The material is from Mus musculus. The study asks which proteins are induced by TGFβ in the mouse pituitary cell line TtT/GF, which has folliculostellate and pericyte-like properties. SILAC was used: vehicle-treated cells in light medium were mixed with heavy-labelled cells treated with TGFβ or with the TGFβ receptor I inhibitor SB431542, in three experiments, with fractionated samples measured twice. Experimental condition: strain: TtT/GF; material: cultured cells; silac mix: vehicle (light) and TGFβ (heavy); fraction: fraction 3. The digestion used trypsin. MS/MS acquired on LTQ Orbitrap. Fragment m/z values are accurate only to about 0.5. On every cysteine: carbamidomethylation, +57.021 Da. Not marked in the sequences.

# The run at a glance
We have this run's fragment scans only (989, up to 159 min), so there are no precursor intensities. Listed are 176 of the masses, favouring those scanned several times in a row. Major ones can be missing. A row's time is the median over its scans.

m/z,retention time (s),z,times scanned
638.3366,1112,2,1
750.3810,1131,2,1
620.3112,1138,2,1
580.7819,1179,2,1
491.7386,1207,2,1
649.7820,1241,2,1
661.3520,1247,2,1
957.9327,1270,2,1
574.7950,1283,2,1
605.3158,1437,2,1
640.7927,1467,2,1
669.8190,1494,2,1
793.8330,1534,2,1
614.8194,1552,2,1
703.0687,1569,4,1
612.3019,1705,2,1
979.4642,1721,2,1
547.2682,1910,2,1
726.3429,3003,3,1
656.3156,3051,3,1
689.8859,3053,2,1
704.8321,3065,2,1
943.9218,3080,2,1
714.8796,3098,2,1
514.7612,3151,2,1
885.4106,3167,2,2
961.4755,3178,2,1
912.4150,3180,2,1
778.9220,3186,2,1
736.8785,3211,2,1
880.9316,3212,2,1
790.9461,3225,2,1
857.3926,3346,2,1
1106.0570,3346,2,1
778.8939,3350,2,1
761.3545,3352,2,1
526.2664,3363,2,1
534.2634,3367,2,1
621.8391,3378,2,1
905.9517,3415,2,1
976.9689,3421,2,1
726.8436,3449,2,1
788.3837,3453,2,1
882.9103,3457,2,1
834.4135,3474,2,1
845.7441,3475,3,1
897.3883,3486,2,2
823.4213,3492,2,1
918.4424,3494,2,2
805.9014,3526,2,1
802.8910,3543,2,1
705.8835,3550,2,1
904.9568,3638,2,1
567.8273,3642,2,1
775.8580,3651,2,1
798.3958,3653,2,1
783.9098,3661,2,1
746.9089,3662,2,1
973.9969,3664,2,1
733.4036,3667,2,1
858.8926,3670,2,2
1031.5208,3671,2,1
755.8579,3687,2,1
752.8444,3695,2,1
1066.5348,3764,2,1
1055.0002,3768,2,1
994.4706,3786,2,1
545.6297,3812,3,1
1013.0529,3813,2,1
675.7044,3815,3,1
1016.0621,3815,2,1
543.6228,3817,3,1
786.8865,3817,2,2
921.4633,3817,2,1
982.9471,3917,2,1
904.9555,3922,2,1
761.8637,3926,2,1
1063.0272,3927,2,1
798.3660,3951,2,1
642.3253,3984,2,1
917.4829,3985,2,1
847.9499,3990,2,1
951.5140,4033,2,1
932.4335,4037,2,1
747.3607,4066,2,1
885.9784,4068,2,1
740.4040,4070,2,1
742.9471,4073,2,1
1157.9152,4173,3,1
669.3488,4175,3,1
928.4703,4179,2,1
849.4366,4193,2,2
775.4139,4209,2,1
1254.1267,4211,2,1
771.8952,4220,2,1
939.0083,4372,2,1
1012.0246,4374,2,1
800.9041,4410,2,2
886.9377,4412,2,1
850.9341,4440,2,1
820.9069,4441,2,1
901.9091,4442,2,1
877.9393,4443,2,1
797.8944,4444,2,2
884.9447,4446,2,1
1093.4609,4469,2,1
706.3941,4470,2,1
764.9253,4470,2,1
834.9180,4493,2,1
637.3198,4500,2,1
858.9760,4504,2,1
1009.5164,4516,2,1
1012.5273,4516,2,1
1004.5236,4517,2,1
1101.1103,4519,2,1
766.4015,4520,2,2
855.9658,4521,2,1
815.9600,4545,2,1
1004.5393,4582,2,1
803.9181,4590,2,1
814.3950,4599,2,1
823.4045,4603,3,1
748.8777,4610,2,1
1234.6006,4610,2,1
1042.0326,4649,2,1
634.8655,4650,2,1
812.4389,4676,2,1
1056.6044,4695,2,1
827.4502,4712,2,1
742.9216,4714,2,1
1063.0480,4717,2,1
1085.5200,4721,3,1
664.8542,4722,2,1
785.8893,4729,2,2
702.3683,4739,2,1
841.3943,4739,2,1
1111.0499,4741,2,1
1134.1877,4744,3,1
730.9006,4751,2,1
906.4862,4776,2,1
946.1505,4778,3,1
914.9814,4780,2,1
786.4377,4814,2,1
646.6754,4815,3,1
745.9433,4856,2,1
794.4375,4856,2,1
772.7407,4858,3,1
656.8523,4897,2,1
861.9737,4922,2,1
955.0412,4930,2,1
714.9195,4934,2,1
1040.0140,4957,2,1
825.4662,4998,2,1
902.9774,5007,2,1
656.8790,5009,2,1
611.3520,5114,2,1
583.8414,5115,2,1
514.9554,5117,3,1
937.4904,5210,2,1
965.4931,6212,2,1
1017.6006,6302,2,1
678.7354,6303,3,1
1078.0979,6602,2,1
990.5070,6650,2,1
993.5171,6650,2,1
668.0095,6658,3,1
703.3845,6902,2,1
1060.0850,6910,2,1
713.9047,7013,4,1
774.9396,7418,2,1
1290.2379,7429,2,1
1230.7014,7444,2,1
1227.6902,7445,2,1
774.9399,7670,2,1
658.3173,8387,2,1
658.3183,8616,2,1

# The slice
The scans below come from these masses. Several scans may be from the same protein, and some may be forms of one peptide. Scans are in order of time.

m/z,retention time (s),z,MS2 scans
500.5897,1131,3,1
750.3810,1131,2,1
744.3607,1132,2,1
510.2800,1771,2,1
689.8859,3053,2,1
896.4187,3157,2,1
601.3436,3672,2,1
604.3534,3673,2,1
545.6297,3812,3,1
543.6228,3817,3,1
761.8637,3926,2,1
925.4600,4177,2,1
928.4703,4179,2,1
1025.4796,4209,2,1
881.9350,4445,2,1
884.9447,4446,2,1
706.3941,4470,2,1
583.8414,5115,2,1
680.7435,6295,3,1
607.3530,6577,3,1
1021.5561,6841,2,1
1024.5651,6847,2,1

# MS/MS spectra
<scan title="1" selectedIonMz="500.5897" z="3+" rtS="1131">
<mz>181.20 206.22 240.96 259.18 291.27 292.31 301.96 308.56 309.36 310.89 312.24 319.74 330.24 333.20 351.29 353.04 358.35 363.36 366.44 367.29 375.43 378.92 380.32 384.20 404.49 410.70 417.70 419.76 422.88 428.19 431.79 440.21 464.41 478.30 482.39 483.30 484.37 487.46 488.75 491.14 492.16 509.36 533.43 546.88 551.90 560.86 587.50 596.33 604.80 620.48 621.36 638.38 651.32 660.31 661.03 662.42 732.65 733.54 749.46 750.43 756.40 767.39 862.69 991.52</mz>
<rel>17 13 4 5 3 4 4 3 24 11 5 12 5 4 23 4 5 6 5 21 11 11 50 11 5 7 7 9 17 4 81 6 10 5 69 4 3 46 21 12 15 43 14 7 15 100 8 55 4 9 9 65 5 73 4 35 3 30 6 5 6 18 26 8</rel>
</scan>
Proposed peptide: R[+6.0201]QLEEAEEEAQR[+6.0201] [high]
Source protein: Myosin-9 (Myh9, Q8VDD5)
Labelled peaks: 181.20 -> y1, 292.31 -> y2-NH3, 309.36 -> y2, 319.74 -> y5^2, 358.35 -> b6-H2O^2, 363.36 -> y3-NH3, 367.29 -> b6^2, 375.43 -> y6-H2O^2, 380.32 -> y3, 384.20 -> y6^2, 404.49 -> b3, 419.76 -> y7^2, 422.88 -> b7-H2O^2, 431.79 -> b7^2, 487.46 -> b8-H2O^2, 509.36 -> y4, 533.43 -> b4, 551.90 -> b9-H2O^2, 560.86 -> b9^2, 587.50 -> b10-H2O^2, 596.33 -> b10^2, 620.48 -> y5-H2O, 638.38 -> y5, 660.31 -> b11^2, 662.42 -> b5, 733.54 -> b6, 749.46 -> y6-H2O, 767.39 -> y6, 991.52 -> b8

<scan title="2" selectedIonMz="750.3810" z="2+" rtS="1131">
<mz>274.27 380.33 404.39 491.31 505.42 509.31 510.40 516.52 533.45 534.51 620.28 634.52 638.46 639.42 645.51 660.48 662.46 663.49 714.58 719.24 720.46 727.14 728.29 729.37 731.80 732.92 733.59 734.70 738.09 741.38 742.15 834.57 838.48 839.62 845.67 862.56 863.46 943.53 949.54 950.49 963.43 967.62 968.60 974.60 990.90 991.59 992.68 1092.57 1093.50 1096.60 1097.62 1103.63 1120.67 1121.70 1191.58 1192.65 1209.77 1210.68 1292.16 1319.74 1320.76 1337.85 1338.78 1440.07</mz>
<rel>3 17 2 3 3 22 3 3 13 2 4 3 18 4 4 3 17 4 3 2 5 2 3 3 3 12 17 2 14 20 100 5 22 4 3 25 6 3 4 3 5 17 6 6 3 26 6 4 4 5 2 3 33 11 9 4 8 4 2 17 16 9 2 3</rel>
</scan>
The same neutral mass as scan 1, at another charge and at about the same time. Recurring here: that scan's b3, b4, b5, b6, b8, y3, y4 and y5.
Proposed peptide: R[+6.0201]QLEEAEEEAQR[+6.0201] [high]
Source protein: Myosin-9 (Myh9, Q8VDD5)
Labelled peaks: 274.27 -> b2-NH3, 380.33 -> y3, 404.39 -> b3, 491.31 -> y4-H2O, 505.42 -> a4, 509.31 -> y4, 510.40 -> y4 13C, 516.52 -> b4-NH3, 533.45 -> b4, 534.51 -> b4 13C, 634.52 -> a5, 638.46 -> y5, 639.42 -> y5 13C, 645.51 -> b5-NH3, 662.46 -> b5, 663.49 -> b5 13C, 733.59 -> b6, 734.70 -> b6 13C, 741.38 -> precursor-H2O^2, 834.57 -> a7, 838.48 -> y7, 839.62 -> y7 13C, 845.67 -> b7-NH3, 862.56 -> b7, 863.46 -> b7 13C, 949.54 -> y8-H2O, 967.62 -> y8, 968.60 -> y8 13C, 974.60 -> b8-NH3, 991.59 -> b8, 992.68 -> b8 13C, 1096.60 -> y9, 1097.62 -> y9 13C, 1103.63 -> b9-NH3, 1120.67 -> b9, 1121.70 -> b9 13C, 1191.58 -> b10, 1209.77 -> y10, 1210.68 -> y10 13C, 1319.74 -> b11, 1337.85 -> y11, 1338.78 -> y11 13C

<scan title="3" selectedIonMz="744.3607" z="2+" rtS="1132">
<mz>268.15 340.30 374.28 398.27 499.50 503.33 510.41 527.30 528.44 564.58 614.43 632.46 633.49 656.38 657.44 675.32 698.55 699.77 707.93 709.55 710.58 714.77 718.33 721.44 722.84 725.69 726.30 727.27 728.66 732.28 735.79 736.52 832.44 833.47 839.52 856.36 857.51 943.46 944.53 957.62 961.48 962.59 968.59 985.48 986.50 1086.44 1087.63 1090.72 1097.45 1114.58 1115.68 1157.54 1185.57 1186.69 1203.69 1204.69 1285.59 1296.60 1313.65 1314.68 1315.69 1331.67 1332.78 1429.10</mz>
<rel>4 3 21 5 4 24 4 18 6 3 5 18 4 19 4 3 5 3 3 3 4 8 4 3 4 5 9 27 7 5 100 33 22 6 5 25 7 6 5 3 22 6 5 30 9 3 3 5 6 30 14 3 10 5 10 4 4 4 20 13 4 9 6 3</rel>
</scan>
Proposed peptide: RQLEEAEEEAQR [high]
Source protein: Myosin-9 (Myh9, Q8VDD5)
Labelled peaks: 268.15 -> b2-NH3, 374.28 -> y3, 398.27 -> b3, 499.50 -> a4, 503.33 -> y4, 510.41 -> b4-NH3, 527.30 -> b4, 528.44 -> b4 13C, 614.43 -> y5-H2O, 632.46 -> y5, 633.49 -> y5 13C, 656.38 -> b5, 657.44 -> b5 13C, 709.55 -> b6-H2O, 735.79 -> precursor-H2O^2, 832.44 -> y7, 833.47 -> y7 13C, 839.52 -> b7-NH3, 856.36 -> b7, 857.51 -> b7 13C, 943.46 -> y8-H2O, 961.48 -> y8, 962.59 -> y8 13C, 968.59 -> b8-NH3, 985.48 -> b8, 986.50 -> b8 13C, 1097.45 -> b9-NH3, 1114.58 -> b9, 1115.68 -> b9 13C, 1185.57 -> b10, 1186.69 -> b10 13C, 1203.69 -> y10, 1204.69 -> y10 13C, 1296.60 -> b11-NH3, 1313.65 -> b11, 1331.67 -> y11, 1332.78 -> y11 13C

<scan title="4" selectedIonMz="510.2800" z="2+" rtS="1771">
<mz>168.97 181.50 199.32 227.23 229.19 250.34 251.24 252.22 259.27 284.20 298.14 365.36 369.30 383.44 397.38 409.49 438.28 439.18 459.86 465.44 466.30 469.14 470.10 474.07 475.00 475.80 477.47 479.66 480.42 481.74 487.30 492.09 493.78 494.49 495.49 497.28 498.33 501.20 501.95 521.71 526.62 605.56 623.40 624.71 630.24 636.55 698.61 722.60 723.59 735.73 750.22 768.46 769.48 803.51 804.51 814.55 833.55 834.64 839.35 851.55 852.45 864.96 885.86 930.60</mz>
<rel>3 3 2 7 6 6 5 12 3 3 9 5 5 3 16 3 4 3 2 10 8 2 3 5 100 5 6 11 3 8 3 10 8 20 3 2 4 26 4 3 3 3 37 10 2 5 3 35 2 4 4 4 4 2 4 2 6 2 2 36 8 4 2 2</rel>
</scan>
Proposed peptide: GEPELPIHK [medium]
Source protein: Heat shock transcription factor, Y-linked 2 (Hsfy2, Q80Y37), if the peptide is right
Labelled peaks: 397.38 -> y3, 481.74 -> y8^2, 494.49 -> y4, 495.49 -> y4 13C, 501.20 -> precursor-H2O^2, 623.40 -> b6, 833.55 -> y7, 834.64 -> y7 13C

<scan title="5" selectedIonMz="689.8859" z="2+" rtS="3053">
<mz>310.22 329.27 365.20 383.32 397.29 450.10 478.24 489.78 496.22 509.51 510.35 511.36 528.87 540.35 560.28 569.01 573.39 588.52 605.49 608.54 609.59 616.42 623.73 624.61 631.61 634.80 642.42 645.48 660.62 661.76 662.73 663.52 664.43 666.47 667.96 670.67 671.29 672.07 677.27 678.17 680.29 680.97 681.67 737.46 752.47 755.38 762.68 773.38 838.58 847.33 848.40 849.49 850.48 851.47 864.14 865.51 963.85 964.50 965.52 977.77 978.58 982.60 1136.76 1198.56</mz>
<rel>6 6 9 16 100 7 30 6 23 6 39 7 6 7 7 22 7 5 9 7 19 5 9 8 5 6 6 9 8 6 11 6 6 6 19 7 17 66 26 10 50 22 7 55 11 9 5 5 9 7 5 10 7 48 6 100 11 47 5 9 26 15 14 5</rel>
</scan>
Proposed peptide: ELGTIQQVISER[+6.0201] [high]
Source protein: Collagen alpha-3(VI) chain (Col6a3, E9PWQ3)
Labelled peaks: 310.22 -> y2, 383.32 -> b4-H2O, 397.29 -> y3, 489.78 -> y8^2, 496.22 -> b5-H2O, 510.35 -> y4, 511.36 -> y4 13C, 540.35 -> y9^2, 569.01 -> y10^2, 609.59 -> y5, 642.42 -> b6, 680.97 -> precursor-H2O^2, 737.46 -> y6, 752.47 -> b7-H2O, 851.47 -> b8-H2O, 865.51 -> y7, 964.50 -> b9-H2O, 978.58 -> y8, 982.60 -> b9, 1136.76 -> y10, 1198.56 -> b11

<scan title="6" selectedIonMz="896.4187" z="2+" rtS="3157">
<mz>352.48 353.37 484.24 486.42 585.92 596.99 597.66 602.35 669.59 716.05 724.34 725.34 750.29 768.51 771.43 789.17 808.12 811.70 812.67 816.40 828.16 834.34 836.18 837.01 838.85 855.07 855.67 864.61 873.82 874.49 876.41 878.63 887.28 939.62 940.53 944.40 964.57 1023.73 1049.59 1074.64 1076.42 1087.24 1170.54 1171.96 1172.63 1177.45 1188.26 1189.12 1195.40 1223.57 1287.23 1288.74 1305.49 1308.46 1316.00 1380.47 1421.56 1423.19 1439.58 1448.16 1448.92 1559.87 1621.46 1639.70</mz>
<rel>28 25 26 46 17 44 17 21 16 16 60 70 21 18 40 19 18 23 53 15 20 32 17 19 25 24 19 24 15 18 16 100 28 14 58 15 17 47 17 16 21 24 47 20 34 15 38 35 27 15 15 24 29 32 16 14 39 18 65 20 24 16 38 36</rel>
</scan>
Proposed peptide: LTEMETM[+15.9949]QSQLMAEK[+6.0201] [fairly high] or LTEM[+15.9949]ETMQSQLMAEK[+6.0201] [very low]
Source protein: Myosin-9 (Myh9, Q8VDD5)
Labelled peaks (top candidate): 484.24 -> y4, 725.34 -> y6, 812.67 -> y7, 834.34 -> b7-H2O, 887.28 -> precursor-H2O^2, 940.53 -> y8, 1087.24 -> y9, 1177.45 -> b10-H2O, 1188.26 -> y10, 1189.12 -> y10 13C, 1195.40 -> b10, 1308.46 -> b11, 1421.56 -> b12-H2O, 1439.58 -> b12, 1639.70 -> b14

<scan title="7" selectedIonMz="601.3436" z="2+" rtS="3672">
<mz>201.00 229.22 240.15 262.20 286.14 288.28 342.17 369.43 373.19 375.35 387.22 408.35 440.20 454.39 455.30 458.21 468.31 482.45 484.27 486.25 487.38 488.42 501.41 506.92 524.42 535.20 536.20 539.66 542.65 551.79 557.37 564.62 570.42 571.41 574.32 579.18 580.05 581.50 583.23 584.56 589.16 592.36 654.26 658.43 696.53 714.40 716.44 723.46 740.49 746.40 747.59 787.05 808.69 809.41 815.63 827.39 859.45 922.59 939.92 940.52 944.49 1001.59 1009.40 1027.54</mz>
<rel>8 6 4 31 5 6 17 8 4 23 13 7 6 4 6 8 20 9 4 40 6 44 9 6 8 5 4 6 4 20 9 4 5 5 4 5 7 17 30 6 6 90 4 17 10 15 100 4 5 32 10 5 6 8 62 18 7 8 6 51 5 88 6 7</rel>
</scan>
Proposed peptide: VTGEVLDILSR [high]
Source protein: Flotillin-1 (Flot1, O08917)
Labelled peaks: 201.00 -> b2, 240.15 -> b3-H2O, 262.20 -> y2, 375.35 -> y3, 387.22 -> b4, 408.35 -> y7^2, 468.31 -> b5-H2O, 486.25 -> b5, 487.38 -> b5 13C, 488.42 -> y4, 501.41 -> y9^2, 551.79 -> y10^2, 592.36 -> precursor-H2O^2, 714.40 -> b7, 716.44 -> y6, 809.41 -> b8-H2O, 815.63 -> y7, 827.39 -> b8, 922.59 -> b9-H2O, 940.52 -> b9, 944.49 -> y8, 1001.59 -> y9, 1027.54 -> b10

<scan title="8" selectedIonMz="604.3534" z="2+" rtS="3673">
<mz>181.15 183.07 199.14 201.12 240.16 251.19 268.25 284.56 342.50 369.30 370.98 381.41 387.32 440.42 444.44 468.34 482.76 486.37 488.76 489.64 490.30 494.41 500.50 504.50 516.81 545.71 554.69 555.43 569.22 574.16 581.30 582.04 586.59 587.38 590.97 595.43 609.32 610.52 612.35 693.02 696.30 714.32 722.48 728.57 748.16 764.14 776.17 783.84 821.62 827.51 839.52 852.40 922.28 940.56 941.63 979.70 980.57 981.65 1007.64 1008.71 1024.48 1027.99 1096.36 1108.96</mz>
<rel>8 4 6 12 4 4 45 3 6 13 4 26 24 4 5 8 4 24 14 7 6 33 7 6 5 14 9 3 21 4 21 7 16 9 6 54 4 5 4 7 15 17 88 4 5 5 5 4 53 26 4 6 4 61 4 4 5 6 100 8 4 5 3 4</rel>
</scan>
Compared with scan 7, the neutral mass is about 6.02 Da heavier. Recurring here: that scan's b2, b4, b5, b7, b8 and b9. Shifted by that mass: scan 7's y2 to 268.25, y3 to 381.41, y4 to 494.41, y6 to 722.48, y7 to 821.62.
Proposed peptide: VTGEVLDILSR[+6.0201] [high]
Source protein: Flotillin-1 (Flot1, O08917)
Labelled peaks: 181.15 -> y1, 201.12 -> b2, 240.16 -> b3-H2O, 251.19 -> y2-NH3, 268.25 -> y2, 369.30 -> b4-H2O, 381.41 -> y3, 387.32 -> b4, 468.34 -> b5-H2O, 486.37 -> b5, 494.41 -> y4, 504.50 -> y9^2, 581.30 -> b6-H2O, 595.43 -> precursor-H2O^2, 609.32 -> y5, 696.30 -> b7-H2O, 714.32 -> b7, 722.48 -> y6, 821.62 -> y7, 827.51 -> b8, 940.56 -> b9, 941.63 -> b9 13C, 1007.64 -> y9, 1008.71 -> y9 13C

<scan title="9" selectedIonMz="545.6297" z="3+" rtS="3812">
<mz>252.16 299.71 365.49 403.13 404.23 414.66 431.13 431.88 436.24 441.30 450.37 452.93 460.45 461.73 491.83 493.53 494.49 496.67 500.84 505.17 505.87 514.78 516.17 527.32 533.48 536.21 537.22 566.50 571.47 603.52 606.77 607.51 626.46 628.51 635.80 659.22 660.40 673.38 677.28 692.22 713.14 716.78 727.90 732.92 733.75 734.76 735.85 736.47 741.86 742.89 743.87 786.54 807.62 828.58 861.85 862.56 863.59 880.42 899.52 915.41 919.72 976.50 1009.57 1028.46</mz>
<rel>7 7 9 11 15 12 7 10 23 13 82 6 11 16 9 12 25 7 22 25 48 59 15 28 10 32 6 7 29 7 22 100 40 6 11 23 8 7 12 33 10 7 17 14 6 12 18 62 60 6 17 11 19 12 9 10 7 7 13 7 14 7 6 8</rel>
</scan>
Proposed peptide: FHDIISDAEIEIVK[+6.0201] [high]
Source protein: Prolyl 4-hydroxylase subunit alpha-1 (P4ha1, Q60715)
Labelled peaks: 365.49 -> y3, 404.23 -> y7^2, 414.66 -> b7^2, 441.30 -> b8-H2O^2, 450.37 -> b8^2, 452.93 -> y8-H2O^2, 461.73 -> y8^2, 494.49 -> y4, 514.78 -> b9^2, 571.47 -> b10^2, 607.51 -> y5, 626.46 -> b5, 635.80 -> b11^2, 692.22 -> b12^2, 736.47 -> y6, 741.86 -> b13^2, 807.62 -> y7, 828.58 -> b7, 899.52 -> b8, 1009.57 -> y9, 1028.46 -> b9

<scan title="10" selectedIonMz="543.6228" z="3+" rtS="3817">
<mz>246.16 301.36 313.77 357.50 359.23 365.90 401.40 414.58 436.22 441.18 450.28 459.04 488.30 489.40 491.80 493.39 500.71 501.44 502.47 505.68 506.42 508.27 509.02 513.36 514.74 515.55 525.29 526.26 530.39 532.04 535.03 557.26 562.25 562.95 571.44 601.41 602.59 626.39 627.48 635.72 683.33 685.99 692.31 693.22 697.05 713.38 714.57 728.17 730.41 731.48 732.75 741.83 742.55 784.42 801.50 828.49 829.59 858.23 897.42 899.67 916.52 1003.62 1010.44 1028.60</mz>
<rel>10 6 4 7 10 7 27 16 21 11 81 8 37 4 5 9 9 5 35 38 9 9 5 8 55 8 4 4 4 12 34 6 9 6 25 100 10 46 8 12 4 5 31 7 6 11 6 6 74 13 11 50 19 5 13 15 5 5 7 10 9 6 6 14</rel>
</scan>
Relative to scan 9, this peptide measures about 6.02 Da lighter. Recurring here: scan 9's b7, b7^2, b8^2, b9, b9^2, b10^2, b11^2 and b12^2. Shifted by that mass: that scan's y3 to 359.23, y4 to 488.30, y5 to 601.41, y6 to 730.41, y7 to 801.50.
Proposed peptide: FHDIISDAEIEIVK [high]
Source protein: Prolyl 4-hydroxylase subunit alpha-1 (P4ha1, Q60715)
Labelled peaks: 246.16 -> y2, 301.36 -> y5^2, 313.77 -> b5^2, 359.23 -> y3, 365.90 -> y6^2, 401.40 -> y7^2, 414.58 -> b7^2, 450.28 -> b8^2, 459.04 -> y8^2, 488.30 -> y4, 489.40 -> y4 13C, 493.39 -> y9-H2O^2, 502.47 -> y9^2, 513.36 -> b4, 514.74 -> b9^2, 562.25 -> b10-H2O^2, 571.44 -> b10^2, 601.41 -> y5, 602.59 -> y5 13C, 626.39 -> b5, 627.48 -> b5 13C, 635.72 -> b11^2, 683.33 -> b12-H2O^2, 692.31 -> b12^2, 713.38 -> b6, 714.57 -> b6 13C, 730.41 -> y6, 731.48 -> y6 13C, 741.83 -> b13^2 or y13^2, 784.42 -> y7-NH3, 801.50 -> y7, 828.49 -> b7, 829.59 -> b7 13C, 916.52 -> y8, 1003.62 -> y9, 1010.44 -> b9-H2O, 1028.60 -> b9

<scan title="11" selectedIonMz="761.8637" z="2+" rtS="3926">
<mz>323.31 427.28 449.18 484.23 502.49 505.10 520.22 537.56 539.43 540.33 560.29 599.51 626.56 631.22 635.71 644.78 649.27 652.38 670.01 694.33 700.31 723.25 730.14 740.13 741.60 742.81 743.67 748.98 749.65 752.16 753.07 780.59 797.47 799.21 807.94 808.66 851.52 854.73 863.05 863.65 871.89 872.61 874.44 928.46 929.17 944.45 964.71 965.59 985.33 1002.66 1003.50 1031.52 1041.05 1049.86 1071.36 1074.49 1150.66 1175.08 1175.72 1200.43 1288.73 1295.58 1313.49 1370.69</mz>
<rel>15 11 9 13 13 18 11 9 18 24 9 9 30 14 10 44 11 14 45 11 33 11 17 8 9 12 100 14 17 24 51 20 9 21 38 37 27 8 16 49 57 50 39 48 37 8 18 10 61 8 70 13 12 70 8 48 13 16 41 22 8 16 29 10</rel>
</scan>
Proposed peptide: SFLTAEDCFELGK[+6.0201] [high]
Source protein: Prolyl 4-hydroxylase subunit alpha-1 (P4ha1, Q60715)
Labelled peaks: 323.31 -> y3, 449.18 -> b4, 502.49 -> y8^2 or b5-H2O, 520.22 -> b5, 599.51 -> y5, 631.22 -> b6-H2O, 644.78 -> y11^2, 649.27 -> b6, 753.07 -> precursor-H2O^2, 874.44 -> y7, 1003.50 -> y8, 1071.36 -> b9, 1074.49 -> y9, 1175.72 -> y10, 1200.43 -> b10, 1288.73 -> y11, 1295.58 -> b11-H2O, 1313.49 -> b11, 1370.69 -> b12

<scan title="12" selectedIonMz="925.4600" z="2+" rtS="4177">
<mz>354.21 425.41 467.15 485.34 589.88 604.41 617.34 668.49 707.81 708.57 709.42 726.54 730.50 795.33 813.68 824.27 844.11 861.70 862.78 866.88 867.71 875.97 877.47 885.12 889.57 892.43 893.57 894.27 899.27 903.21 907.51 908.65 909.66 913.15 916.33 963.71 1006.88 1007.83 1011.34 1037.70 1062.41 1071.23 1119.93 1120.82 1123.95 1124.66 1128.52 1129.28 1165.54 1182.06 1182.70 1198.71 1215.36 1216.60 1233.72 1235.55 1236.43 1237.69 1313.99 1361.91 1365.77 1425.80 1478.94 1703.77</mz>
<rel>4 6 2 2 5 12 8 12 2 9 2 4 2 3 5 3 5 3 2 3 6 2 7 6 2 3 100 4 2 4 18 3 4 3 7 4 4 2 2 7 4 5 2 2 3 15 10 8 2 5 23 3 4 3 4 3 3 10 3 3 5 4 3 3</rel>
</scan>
Proposed peptide: ENQLQLSCFINQEVK [high]
Source protein: Ubiquitin carboxyl-terminal hydrolase 14 (Usp14, Q9JMA1)
Labelled peaks: 354.21 -> b3-H2O, 617.34 -> y5, 708.57 -> b6-H2O, 726.54 -> b6, 730.50 -> y6, 813.68 -> b7, 877.47 -> y7, 1037.70 -> y8, 1124.66 -> y9, 1233.72 -> b10, 1237.69 -> y10, 1365.77 -> y11, 1478.94 -> y12

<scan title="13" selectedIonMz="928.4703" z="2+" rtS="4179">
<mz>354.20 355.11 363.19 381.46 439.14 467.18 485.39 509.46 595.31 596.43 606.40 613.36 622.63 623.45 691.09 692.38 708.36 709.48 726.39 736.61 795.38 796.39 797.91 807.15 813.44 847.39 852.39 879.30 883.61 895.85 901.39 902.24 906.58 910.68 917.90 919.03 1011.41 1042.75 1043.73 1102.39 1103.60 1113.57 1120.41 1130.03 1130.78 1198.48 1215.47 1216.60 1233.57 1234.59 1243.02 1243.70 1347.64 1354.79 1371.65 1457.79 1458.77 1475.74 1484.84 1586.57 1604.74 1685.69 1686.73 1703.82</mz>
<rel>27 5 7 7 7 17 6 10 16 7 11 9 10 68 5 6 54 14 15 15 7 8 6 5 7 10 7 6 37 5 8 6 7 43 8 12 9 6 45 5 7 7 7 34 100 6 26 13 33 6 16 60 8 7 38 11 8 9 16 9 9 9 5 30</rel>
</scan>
Compared with scan 12, the neutral mass is about 6.02 Da heavier. The peaks in common include scan 12's b6, b7 and b10. Moved by the same mass: that scan's y5 to 623.45, y6 to 736.61, y7 to 883.61, y8 to 1043.73, y9 to 1130.78.
Proposed peptide: ENQLQLSCFINQEVK[+6.0201] [high]
Source protein: Ubiquitin carboxyl-terminal hydrolase 14 (Usp14, Q9JMA1)
Labelled peaks: 354.20 -> b3-H2O, 363.19 -> y3-H2O, 381.46 -> y3, 467.18 -> b4-H2O, 485.39 -> b4, 509.46 -> y4, 595.31 -> b5-H2O, 606.40 -> y5-NH3, 613.36 -> b5, 622.63 -> y10^2, 623.45 -> y5, 708.36 -> b6-H2O, 726.39 -> b6, 736.61 -> y6, 795.38 -> b7-H2O, 796.39 -> b7-NH3, 807.15 -> y13^2, 813.44 -> b7, 883.61 -> y7, 1043.73 -> y8, 1102.39 -> b9-H2O, 1103.60 -> b9-NH3, 1113.57 -> y9-NH3, 1120.41 -> b9, 1130.78 -> y9, 1215.47 -> b10-H2O, 1233.57 -> b10, 1234.59 -> b10 13C, 1243.70 -> y10, 1347.64 -> b11, 1354.79 -> y11-NH3, 1371.65 -> y11, 1457.79 -> b12-H2O, 1475.74 -> b12, 1484.84 -> y12, 1604.74 -> b13, 1685.69 -> b14-H2O, 1703.82 -> b14

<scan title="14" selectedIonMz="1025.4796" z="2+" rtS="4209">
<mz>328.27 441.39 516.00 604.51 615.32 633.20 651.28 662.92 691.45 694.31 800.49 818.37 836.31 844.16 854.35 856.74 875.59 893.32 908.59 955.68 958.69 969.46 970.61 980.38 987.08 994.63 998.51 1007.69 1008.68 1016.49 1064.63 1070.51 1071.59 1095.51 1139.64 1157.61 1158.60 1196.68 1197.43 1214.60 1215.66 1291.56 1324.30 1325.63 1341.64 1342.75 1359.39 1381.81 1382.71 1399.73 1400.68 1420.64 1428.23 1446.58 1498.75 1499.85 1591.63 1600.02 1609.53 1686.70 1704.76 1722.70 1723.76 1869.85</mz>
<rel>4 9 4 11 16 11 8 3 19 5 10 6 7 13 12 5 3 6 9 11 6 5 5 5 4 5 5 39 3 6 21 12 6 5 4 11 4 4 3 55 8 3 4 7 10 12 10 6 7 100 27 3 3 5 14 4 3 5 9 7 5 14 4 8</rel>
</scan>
Proposed peptide: SFESTVGQGSDTYSYIFR[+6.0201] [high]
Source protein: Cation-dependent mannose-6-phosphate receptor (M6pr, P24668)
Labelled peaks: 328.27 -> y2, 441.39 -> y3, 604.51 -> y4, 633.20 -> b6-H2O, 651.28 -> b6, 691.45 -> y5, 800.49 -> y14^2, 818.37 -> b8-H2O, 836.31 -> b8, 844.16 -> y15^2, 854.35 -> y6, 875.59 -> b9-H2O, 893.32 -> b9, 908.59 -> y16^2, 955.68 -> y7, 980.38 -> b10, 1016.49 -> precursor-H2O^2, 1070.51 -> y8, 1071.59 -> y8 13C, 1095.51 -> b11, 1139.64 -> y9-H2O, 1157.61 -> y9, 1158.60 -> y9 13C, 1197.43 -> y10-NH3, 1214.60 -> y10, 1215.66 -> y10 13C, 1325.63 -> y11-NH3, 1341.64 -> b13-H2O, 1342.75 -> y11, 1359.39 -> b13, 1381.81 -> y12-H2O, 1382.71 -> y12-NH3, 1399.73 -> y12, 1400.68 -> y12 13C, 1446.58 -> b14, 1498.75 -> y13, 1499.85 -> y13 13C, 1591.63 -> b15-H2O, 1609.53 -> b15, 1686.70 -> y15, 1704.76 -> b16-H2O, 1722.70 -> b16, 1723.76 -> b16 13C, 1869.85 -> b17

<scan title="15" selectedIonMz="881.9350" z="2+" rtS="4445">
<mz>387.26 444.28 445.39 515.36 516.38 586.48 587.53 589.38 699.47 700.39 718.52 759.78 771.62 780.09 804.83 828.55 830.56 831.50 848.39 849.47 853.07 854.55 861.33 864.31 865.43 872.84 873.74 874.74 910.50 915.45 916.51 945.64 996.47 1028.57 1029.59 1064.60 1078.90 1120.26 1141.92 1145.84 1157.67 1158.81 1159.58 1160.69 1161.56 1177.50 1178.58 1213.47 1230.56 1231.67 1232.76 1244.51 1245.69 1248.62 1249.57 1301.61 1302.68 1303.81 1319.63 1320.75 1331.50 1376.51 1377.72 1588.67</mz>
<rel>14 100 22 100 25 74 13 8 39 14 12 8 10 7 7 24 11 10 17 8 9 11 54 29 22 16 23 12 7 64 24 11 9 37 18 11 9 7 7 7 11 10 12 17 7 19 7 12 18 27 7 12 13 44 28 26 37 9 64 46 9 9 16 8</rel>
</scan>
Proposed peptide: GFLNSSELSELAAGPDR [high]
Source protein: Elongation factor Ts, mitochondrial (Tsfm, Q9CZR8)
Labelled peaks: 387.26 -> y3, 444.28 -> y4, 445.39 -> y4 13C, 515.36 -> y5, 516.38 -> y5 13C, 586.48 -> y6, 587.53 -> y6 13C, 589.38 -> b6-NH3, 699.47 -> y7, 700.39 -> y7 13C, 718.52 -> b7-NH3, 780.09 -> y15^2, 828.55 -> y8, 830.56 -> b8-H2O, 848.39 -> b8, 849.47 -> b8 13C, 872.84 -> precursor-H2O^2, 915.45 -> y9, 916.51 -> y9 13C, 1028.57 -> y10, 1029.59 -> y10 13C, 1064.60 -> b10, 1157.67 -> y11, 1159.58 -> b11-H2O, 1160.69 -> b11-NH3, 1161.56 -> b11-NH3 13C, 1177.50 -> b11, 1178.58 -> b11 13C, 1230.56 -> b12-H2O, 1231.67 -> b12-NH3, 1232.76 -> b12-NH3 13C, 1244.51 -> y12, 1248.62 -> b12, 1249.57 -> b12 13C, 1301.61 -> b13-H2O, 1302.68 -> b13-NH3, 1303.81 -> b13-NH3 13C, 1319.63 -> b13, 1320.75 -> b13 13C, 1331.50 -> y13, 1376.51 -> b14, 1588.67 -> b16

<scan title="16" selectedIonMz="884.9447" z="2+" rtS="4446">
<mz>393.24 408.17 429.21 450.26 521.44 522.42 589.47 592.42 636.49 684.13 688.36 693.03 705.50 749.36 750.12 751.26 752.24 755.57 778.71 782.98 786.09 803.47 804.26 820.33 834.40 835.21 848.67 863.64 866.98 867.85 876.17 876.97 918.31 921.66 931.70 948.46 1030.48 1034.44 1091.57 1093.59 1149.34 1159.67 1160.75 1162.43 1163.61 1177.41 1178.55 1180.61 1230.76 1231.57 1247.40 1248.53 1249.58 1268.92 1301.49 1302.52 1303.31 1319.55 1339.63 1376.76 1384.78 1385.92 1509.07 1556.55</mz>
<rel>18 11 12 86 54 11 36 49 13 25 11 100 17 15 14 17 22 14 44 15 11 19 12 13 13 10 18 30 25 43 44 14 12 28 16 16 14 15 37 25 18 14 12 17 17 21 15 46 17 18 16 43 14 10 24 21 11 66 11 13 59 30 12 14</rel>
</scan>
Relative to scan 15, the neutral mass is about 6.02 Da heavier. Recurring here: scan 15's b11, b12, b13 and b14. Shifted by that mass: that scan's y3 to 393.24, y4 to 450.26, y5 to 521.44, y6 to 592.42, y7 to 705.50.
Proposed peptide: GFLNSSELSELAAGPDR[+6.0201] [high]
Source protein: Elongation factor Ts, mitochondrial (Tsfm, Q9CZR8)
Labelled peaks: 393.24 -> y3, 450.26 -> y4, 521.44 -> y5, 522.42 -> y5 13C, 592.42 -> y6, 688.36 -> y7-NH3, 705.50 -> y7, 782.98 -> y15^2, 834.40 -> y8, 876.17 -> precursor-H2O^2, 921.66 -> y9, 1034.44 -> y10, 1159.67 -> b11-H2O, 1160.75 -> b11-H2O 13C, 1163.61 -> y11, 1177.41 -> b11, 1178.55 -> b11 13C, 1230.76 -> b12-H2O, 1231.57 -> b12-NH3, 1248.53 -> b12, 1249.58 -> b12 13C, 1319.55 -> b13, 1376.76 -> b14

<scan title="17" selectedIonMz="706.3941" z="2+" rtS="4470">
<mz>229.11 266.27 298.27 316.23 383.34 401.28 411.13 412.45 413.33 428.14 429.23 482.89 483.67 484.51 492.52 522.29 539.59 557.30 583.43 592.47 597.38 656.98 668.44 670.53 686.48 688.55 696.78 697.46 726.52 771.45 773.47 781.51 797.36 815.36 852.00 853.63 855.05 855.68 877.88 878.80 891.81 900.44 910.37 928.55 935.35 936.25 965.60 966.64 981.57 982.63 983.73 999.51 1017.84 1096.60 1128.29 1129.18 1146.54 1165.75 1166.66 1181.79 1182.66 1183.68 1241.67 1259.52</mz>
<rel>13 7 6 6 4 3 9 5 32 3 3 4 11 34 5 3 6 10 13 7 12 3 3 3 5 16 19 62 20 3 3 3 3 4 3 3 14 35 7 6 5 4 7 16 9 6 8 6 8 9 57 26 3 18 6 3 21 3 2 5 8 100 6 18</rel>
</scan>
Proposed peptide: VESLQEEIAFLK[+6.0201] [high]
Source protein: Vimentin (Vim, P20152)
Labelled peaks: 229.11 -> b2, 266.27 -> y2, 298.27 -> b3-H2O, 316.23 -> b3, 401.28 -> a4, 411.13 -> b4-H2O, 413.33 -> y3, 429.23 -> b4, 484.51 -> y4, 557.30 -> b5, 583.43 -> y10-H2O^2, 592.47 -> y10^2, 597.38 -> y5, 656.98 -> y11^2, 668.44 -> b6-H2O, 686.48 -> b6, 697.46 -> precursor-H2O^2, 726.52 -> y6, 797.36 -> b7-H2O, 815.36 -> b7, 855.68 -> y7, 900.44 -> a8, 910.37 -> b8-H2O, 928.55 -> b8, 965.60 -> y8-H2O, 966.64 -> y8-H2O 13C, 981.57 -> b9-H2O, 983.73 -> y8, 999.51 -> b9, 1096.60 -> y9, 1146.54 -> b10, 1165.75 -> y10-H2O, 1183.68 -> y10, 1241.67 -> b11-H2O, 1259.52 -> b11

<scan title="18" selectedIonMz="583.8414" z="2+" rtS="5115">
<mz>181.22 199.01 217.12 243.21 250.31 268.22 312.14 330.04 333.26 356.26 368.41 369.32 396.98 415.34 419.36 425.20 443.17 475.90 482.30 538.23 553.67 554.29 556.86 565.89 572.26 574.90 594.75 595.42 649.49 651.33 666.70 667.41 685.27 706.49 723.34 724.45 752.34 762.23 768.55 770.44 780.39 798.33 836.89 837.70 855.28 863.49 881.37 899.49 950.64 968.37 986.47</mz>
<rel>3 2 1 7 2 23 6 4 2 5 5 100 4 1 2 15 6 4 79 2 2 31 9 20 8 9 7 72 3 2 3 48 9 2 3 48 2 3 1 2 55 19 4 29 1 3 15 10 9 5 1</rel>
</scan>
Proposed peptide: ESILELITSR[+6.0201] [high]
Source protein: Annexin A6 (Anxa6, P14824)
Labelled peaks: 181.22 -> y1, 199.01 -> b2-H2O, 217.12 -> b2, 268.22 -> y2, 312.14 -> b3-H2O, 330.04 -> b3, 369.32 -> y3, 419.36 -> y7^2, 425.20 -> b4-H2O, 443.17 -> b4, 475.90 -> y8^2, 482.30 -> y4, 554.29 -> b5-H2O, 572.26 -> b5, 574.90 -> precursor-H2O^2, 595.42 -> y5, 667.41 -> b6-H2O, 685.27 -> b6, 724.45 -> y6, 770.44 -> a7, 780.39 -> b7-H2O, 798.33 -> b7, 837.70 -> y7, 881.37 -> b8-H2O, 899.49 -> b8, 950.64 -> y8, 986.47 -> b9

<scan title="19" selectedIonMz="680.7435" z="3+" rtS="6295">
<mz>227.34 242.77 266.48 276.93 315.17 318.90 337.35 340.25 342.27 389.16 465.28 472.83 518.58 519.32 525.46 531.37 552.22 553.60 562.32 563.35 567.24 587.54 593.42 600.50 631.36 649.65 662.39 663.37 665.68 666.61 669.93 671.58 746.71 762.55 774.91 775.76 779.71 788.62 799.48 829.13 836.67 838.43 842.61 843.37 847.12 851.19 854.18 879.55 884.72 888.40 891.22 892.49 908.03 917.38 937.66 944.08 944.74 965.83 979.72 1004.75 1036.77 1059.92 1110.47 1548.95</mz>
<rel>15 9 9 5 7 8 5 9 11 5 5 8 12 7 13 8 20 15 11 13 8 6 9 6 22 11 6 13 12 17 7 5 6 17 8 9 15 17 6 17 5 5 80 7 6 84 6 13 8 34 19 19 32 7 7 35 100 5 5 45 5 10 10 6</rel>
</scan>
Proposed peptide: LLLPEDPLISGLLNSQALK[+6.0201] [high]
Source protein: Fatty acid synthase (Fasn, P19096)
Labelled peaks: 227.34 -> b2, 266.48 -> y2, 276.93 -> y5^2, 337.35 -> y3, 340.25 -> b3, 465.28 -> y4, 631.36 -> b12^2, 663.37 -> b6-H2O, 666.61 -> y6, 671.58 -> y13-H2O^2, 762.55 -> y7-NH3, 779.71 -> y7 or b15-H2O^2, 788.62 -> b15^2, 851.19 -> y16^2, 888.40 -> b17^2, 892.49 -> y8, 944.74 -> b18^2, 1004.75 -> b9, 1036.77 -> y10

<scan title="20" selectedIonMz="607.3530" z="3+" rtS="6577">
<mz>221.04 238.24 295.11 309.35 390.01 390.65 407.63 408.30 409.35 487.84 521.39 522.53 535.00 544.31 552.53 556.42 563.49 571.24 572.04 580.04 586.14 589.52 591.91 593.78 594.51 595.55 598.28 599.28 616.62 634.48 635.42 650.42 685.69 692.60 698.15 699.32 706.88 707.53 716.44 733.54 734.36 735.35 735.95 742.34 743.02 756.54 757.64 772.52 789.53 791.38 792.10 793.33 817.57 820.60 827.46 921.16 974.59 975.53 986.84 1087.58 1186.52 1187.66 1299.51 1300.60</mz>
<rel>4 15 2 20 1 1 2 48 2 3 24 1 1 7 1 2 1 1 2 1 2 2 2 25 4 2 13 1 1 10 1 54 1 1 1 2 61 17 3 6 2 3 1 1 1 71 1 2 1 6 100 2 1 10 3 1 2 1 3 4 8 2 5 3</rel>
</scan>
Proposed peptide: IEDNVQQFLVLLVAGR[+6.0201] [high]
Source protein: Collagen alpha-3(VI) chain (Col6a3, E9PWQ3)
Labelled peaks: 238.24 -> y2, 309.35 -> y3, 408.30 -> y4, 409.35 -> y4 13C, 487.84 -> b8^2, 521.39 -> y5, 522.53 -> y5 13C, 544.31 -> b9^2, 593.78 -> b10^2, 634.48 -> y6, 635.42 -> y6 13C, 650.42 -> b11^2, 706.88 -> b12^2, 716.44 -> y7-NH3, 733.54 -> y7, 734.36 -> y7 13C, 756.54 -> b13^2, 792.10 -> b14^2, 820.60 -> b15^2, 827.46 -> b7, 974.59 -> b8, 975.53 -> b8 13C, 1087.58 -> b9, 1186.52 -> b10, 1187.66 -> b10 13C

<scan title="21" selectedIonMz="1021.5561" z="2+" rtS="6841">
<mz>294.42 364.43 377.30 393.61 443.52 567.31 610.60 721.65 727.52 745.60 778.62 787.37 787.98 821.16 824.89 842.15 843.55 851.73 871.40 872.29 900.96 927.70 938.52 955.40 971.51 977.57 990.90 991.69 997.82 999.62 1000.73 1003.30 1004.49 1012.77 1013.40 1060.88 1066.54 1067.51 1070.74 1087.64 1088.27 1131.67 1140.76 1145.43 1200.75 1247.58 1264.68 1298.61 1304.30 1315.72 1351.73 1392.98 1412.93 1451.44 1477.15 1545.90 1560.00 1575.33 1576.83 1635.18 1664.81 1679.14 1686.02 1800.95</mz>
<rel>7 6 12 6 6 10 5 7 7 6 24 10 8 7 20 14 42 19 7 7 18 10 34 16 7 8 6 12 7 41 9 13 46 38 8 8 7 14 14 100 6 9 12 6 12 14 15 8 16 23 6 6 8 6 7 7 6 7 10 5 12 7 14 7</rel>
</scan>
Proposed peptide: QLDPLCDIPLVGFINSLK [high]
Source protein: U3 small nucleolar RNA-interacting protein 2 (Rrp9, Q91WM3)
Labelled peaks: 567.31 -> b5, 721.65 -> y6, 727.52 -> b6, 778.62 -> y7, 842.15 -> b7, 843.55 -> y15^2, 900.96 -> y16^2, 938.52 -> b8-NH3, 955.40 -> b8, 1012.77 -> precursor-H2O^2, 1013.40 -> precursor-NH3^2, 1070.74 -> y10-NH3, 1087.64 -> y10, 1200.75 -> y11, 1247.58 -> b11-NH3, 1264.68 -> b11, 1298.61 -> y12-NH3, 1315.72 -> y12, 1686.02 -> y15, 1800.95 -> y16

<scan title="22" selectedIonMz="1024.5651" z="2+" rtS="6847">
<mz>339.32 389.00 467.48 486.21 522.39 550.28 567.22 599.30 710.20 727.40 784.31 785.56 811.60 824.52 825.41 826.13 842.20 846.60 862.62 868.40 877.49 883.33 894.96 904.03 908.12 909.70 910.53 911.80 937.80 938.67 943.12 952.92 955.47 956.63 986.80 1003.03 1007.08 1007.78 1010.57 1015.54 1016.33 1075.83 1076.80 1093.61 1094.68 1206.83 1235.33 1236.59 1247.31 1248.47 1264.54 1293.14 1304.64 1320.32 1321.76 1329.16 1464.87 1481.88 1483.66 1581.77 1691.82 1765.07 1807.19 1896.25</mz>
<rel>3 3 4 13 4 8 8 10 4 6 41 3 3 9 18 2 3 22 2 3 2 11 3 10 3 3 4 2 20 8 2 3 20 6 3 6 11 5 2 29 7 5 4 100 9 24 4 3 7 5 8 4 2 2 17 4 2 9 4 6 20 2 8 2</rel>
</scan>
Against scan 21, the neutral mass is about 6.02 Da heavier. The peaks in common include scan 21's b5, b7, b8 and b11. Shifted by that mass: scan 21's y7 to 784.31, y10 to 1093.61, y11 to 1206.83, y12 to 1321.76, y15 to 1691.82.
Proposed peptide: QLDPLCDIPLVGFINSLK[+6.0201] [high]
Source protein: U3 small nucleolar RNA-interacting protein 2 (Rrp9, Q91WM3)
Labelled peaks: 339.32 -> b3-H2O, 467.48 -> y4, 550.28 -> b5-NH3, 567.22 -> b5, 710.20 -> b6-NH3, 784.31 -> y7, 824.52 -> b7-H2O, 825.41 -> b7-NH3, 842.20 -> b7, 846.60 -> y15^2, 883.33 -> y8, 904.03 -> y16^2, 955.47 -> b8, 956.63 -> b8 13C, 1015.54 -> precursor-H2O^2, 1093.61 -> y10, 1094.68 -> y10 13C, 1206.83 -> y11, 1236.59 -> a11, 1264.54 -> b11, 1321.76 -> y12, 1464.87 -> y13-NH3, 1481.88 -> y13, 1581.77 -> b14, 1691.82 -> y15

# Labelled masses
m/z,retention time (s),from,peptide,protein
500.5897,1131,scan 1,R[+6.0201]QLEEAEEEAQR[+6.0201],Myh9
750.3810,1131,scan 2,R[+6.0201]QLEEAEEEAQR[+6.0201],Myh9
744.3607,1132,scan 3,RQLEEAEEEAQR,Myh9
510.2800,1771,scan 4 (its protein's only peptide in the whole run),GEPELPIHK (uncertain),"Hsfy2, if the peptide is right (rests on one peptide)"
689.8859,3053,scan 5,ELGTIQQVISER[+6.0201],Col6a3
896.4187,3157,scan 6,LTEMETM[+15.9949]QSQLMAEK[+6.0201] (site uncertain),Myh9
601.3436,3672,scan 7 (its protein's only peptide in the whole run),VTGEVLDILSR,Flot1 (rests on one peptide)
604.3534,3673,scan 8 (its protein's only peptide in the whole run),VTGEVLDILSR[+6.0201],Flot1 (rests on one peptide)
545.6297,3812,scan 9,FHDIISDAEIEIVK[+6.0201],P4ha1
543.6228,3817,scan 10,FHDIISDAEIEIVK,P4ha1
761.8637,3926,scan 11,SFLTAEDCFELGK[+6.0201],P4ha1
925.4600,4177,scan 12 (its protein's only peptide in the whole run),ENQLQLSCFINQEVK,Usp14 (rests on one peptide)
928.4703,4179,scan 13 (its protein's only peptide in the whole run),ENQLQLSCFINQEVK[+6.0201],Usp14 (rests on one peptide)
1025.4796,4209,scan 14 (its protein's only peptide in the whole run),SFESTVGQGSDTYSYIFR[+6.0201],M6pr (rests on one peptide)
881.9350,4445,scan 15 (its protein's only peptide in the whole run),GFLNSSELSELAAGPDR,Tsfm (rests on one peptide)
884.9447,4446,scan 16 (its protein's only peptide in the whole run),GFLNSSELSELAAGPDR[+6.0201],Tsfm (rests on one peptide)
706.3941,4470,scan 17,VESLQEEIAFLK[+6.0201],Vim
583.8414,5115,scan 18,ESILELITSR[+6.0201],Anxa6
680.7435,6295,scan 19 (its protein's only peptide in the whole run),LLLPEDPLISGLLNSQALK[+6.0201],Fasn (rests on one peptide)
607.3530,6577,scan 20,IEDNVQQFLVLLVAGR[+6.0201],Col6a3
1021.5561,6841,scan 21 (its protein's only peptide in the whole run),QLDPLCDIPLVGFINSLK,Rrp9 (rests on one peptide)
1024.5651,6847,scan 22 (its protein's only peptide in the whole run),QLDPLCDIPLVGFINSLK[+6.0201],Rrp9 (rests on one peptide)

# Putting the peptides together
- Scans 1, 2, 3 and 6: 2 peptides of Myosin-9 (Myh9, Q8VDD5). These scans cover residues 868-882 and 1877-1888 of its 1960 residues.
- Scans 5 and 20: 2 peptides of Collagen alpha-3(VI) chain (Col6a3, E9PWQ3). These scans cover residues 935-950 and 1190-1201 of its 3284 residues.
- Scans 9, 10 and 11: 2 peptides of Prolyl 4-hydroxylase subunit alpha-1 (P4ha1, Q60715). These scans cover residues 160-172 and 340-353 of its 534 residues.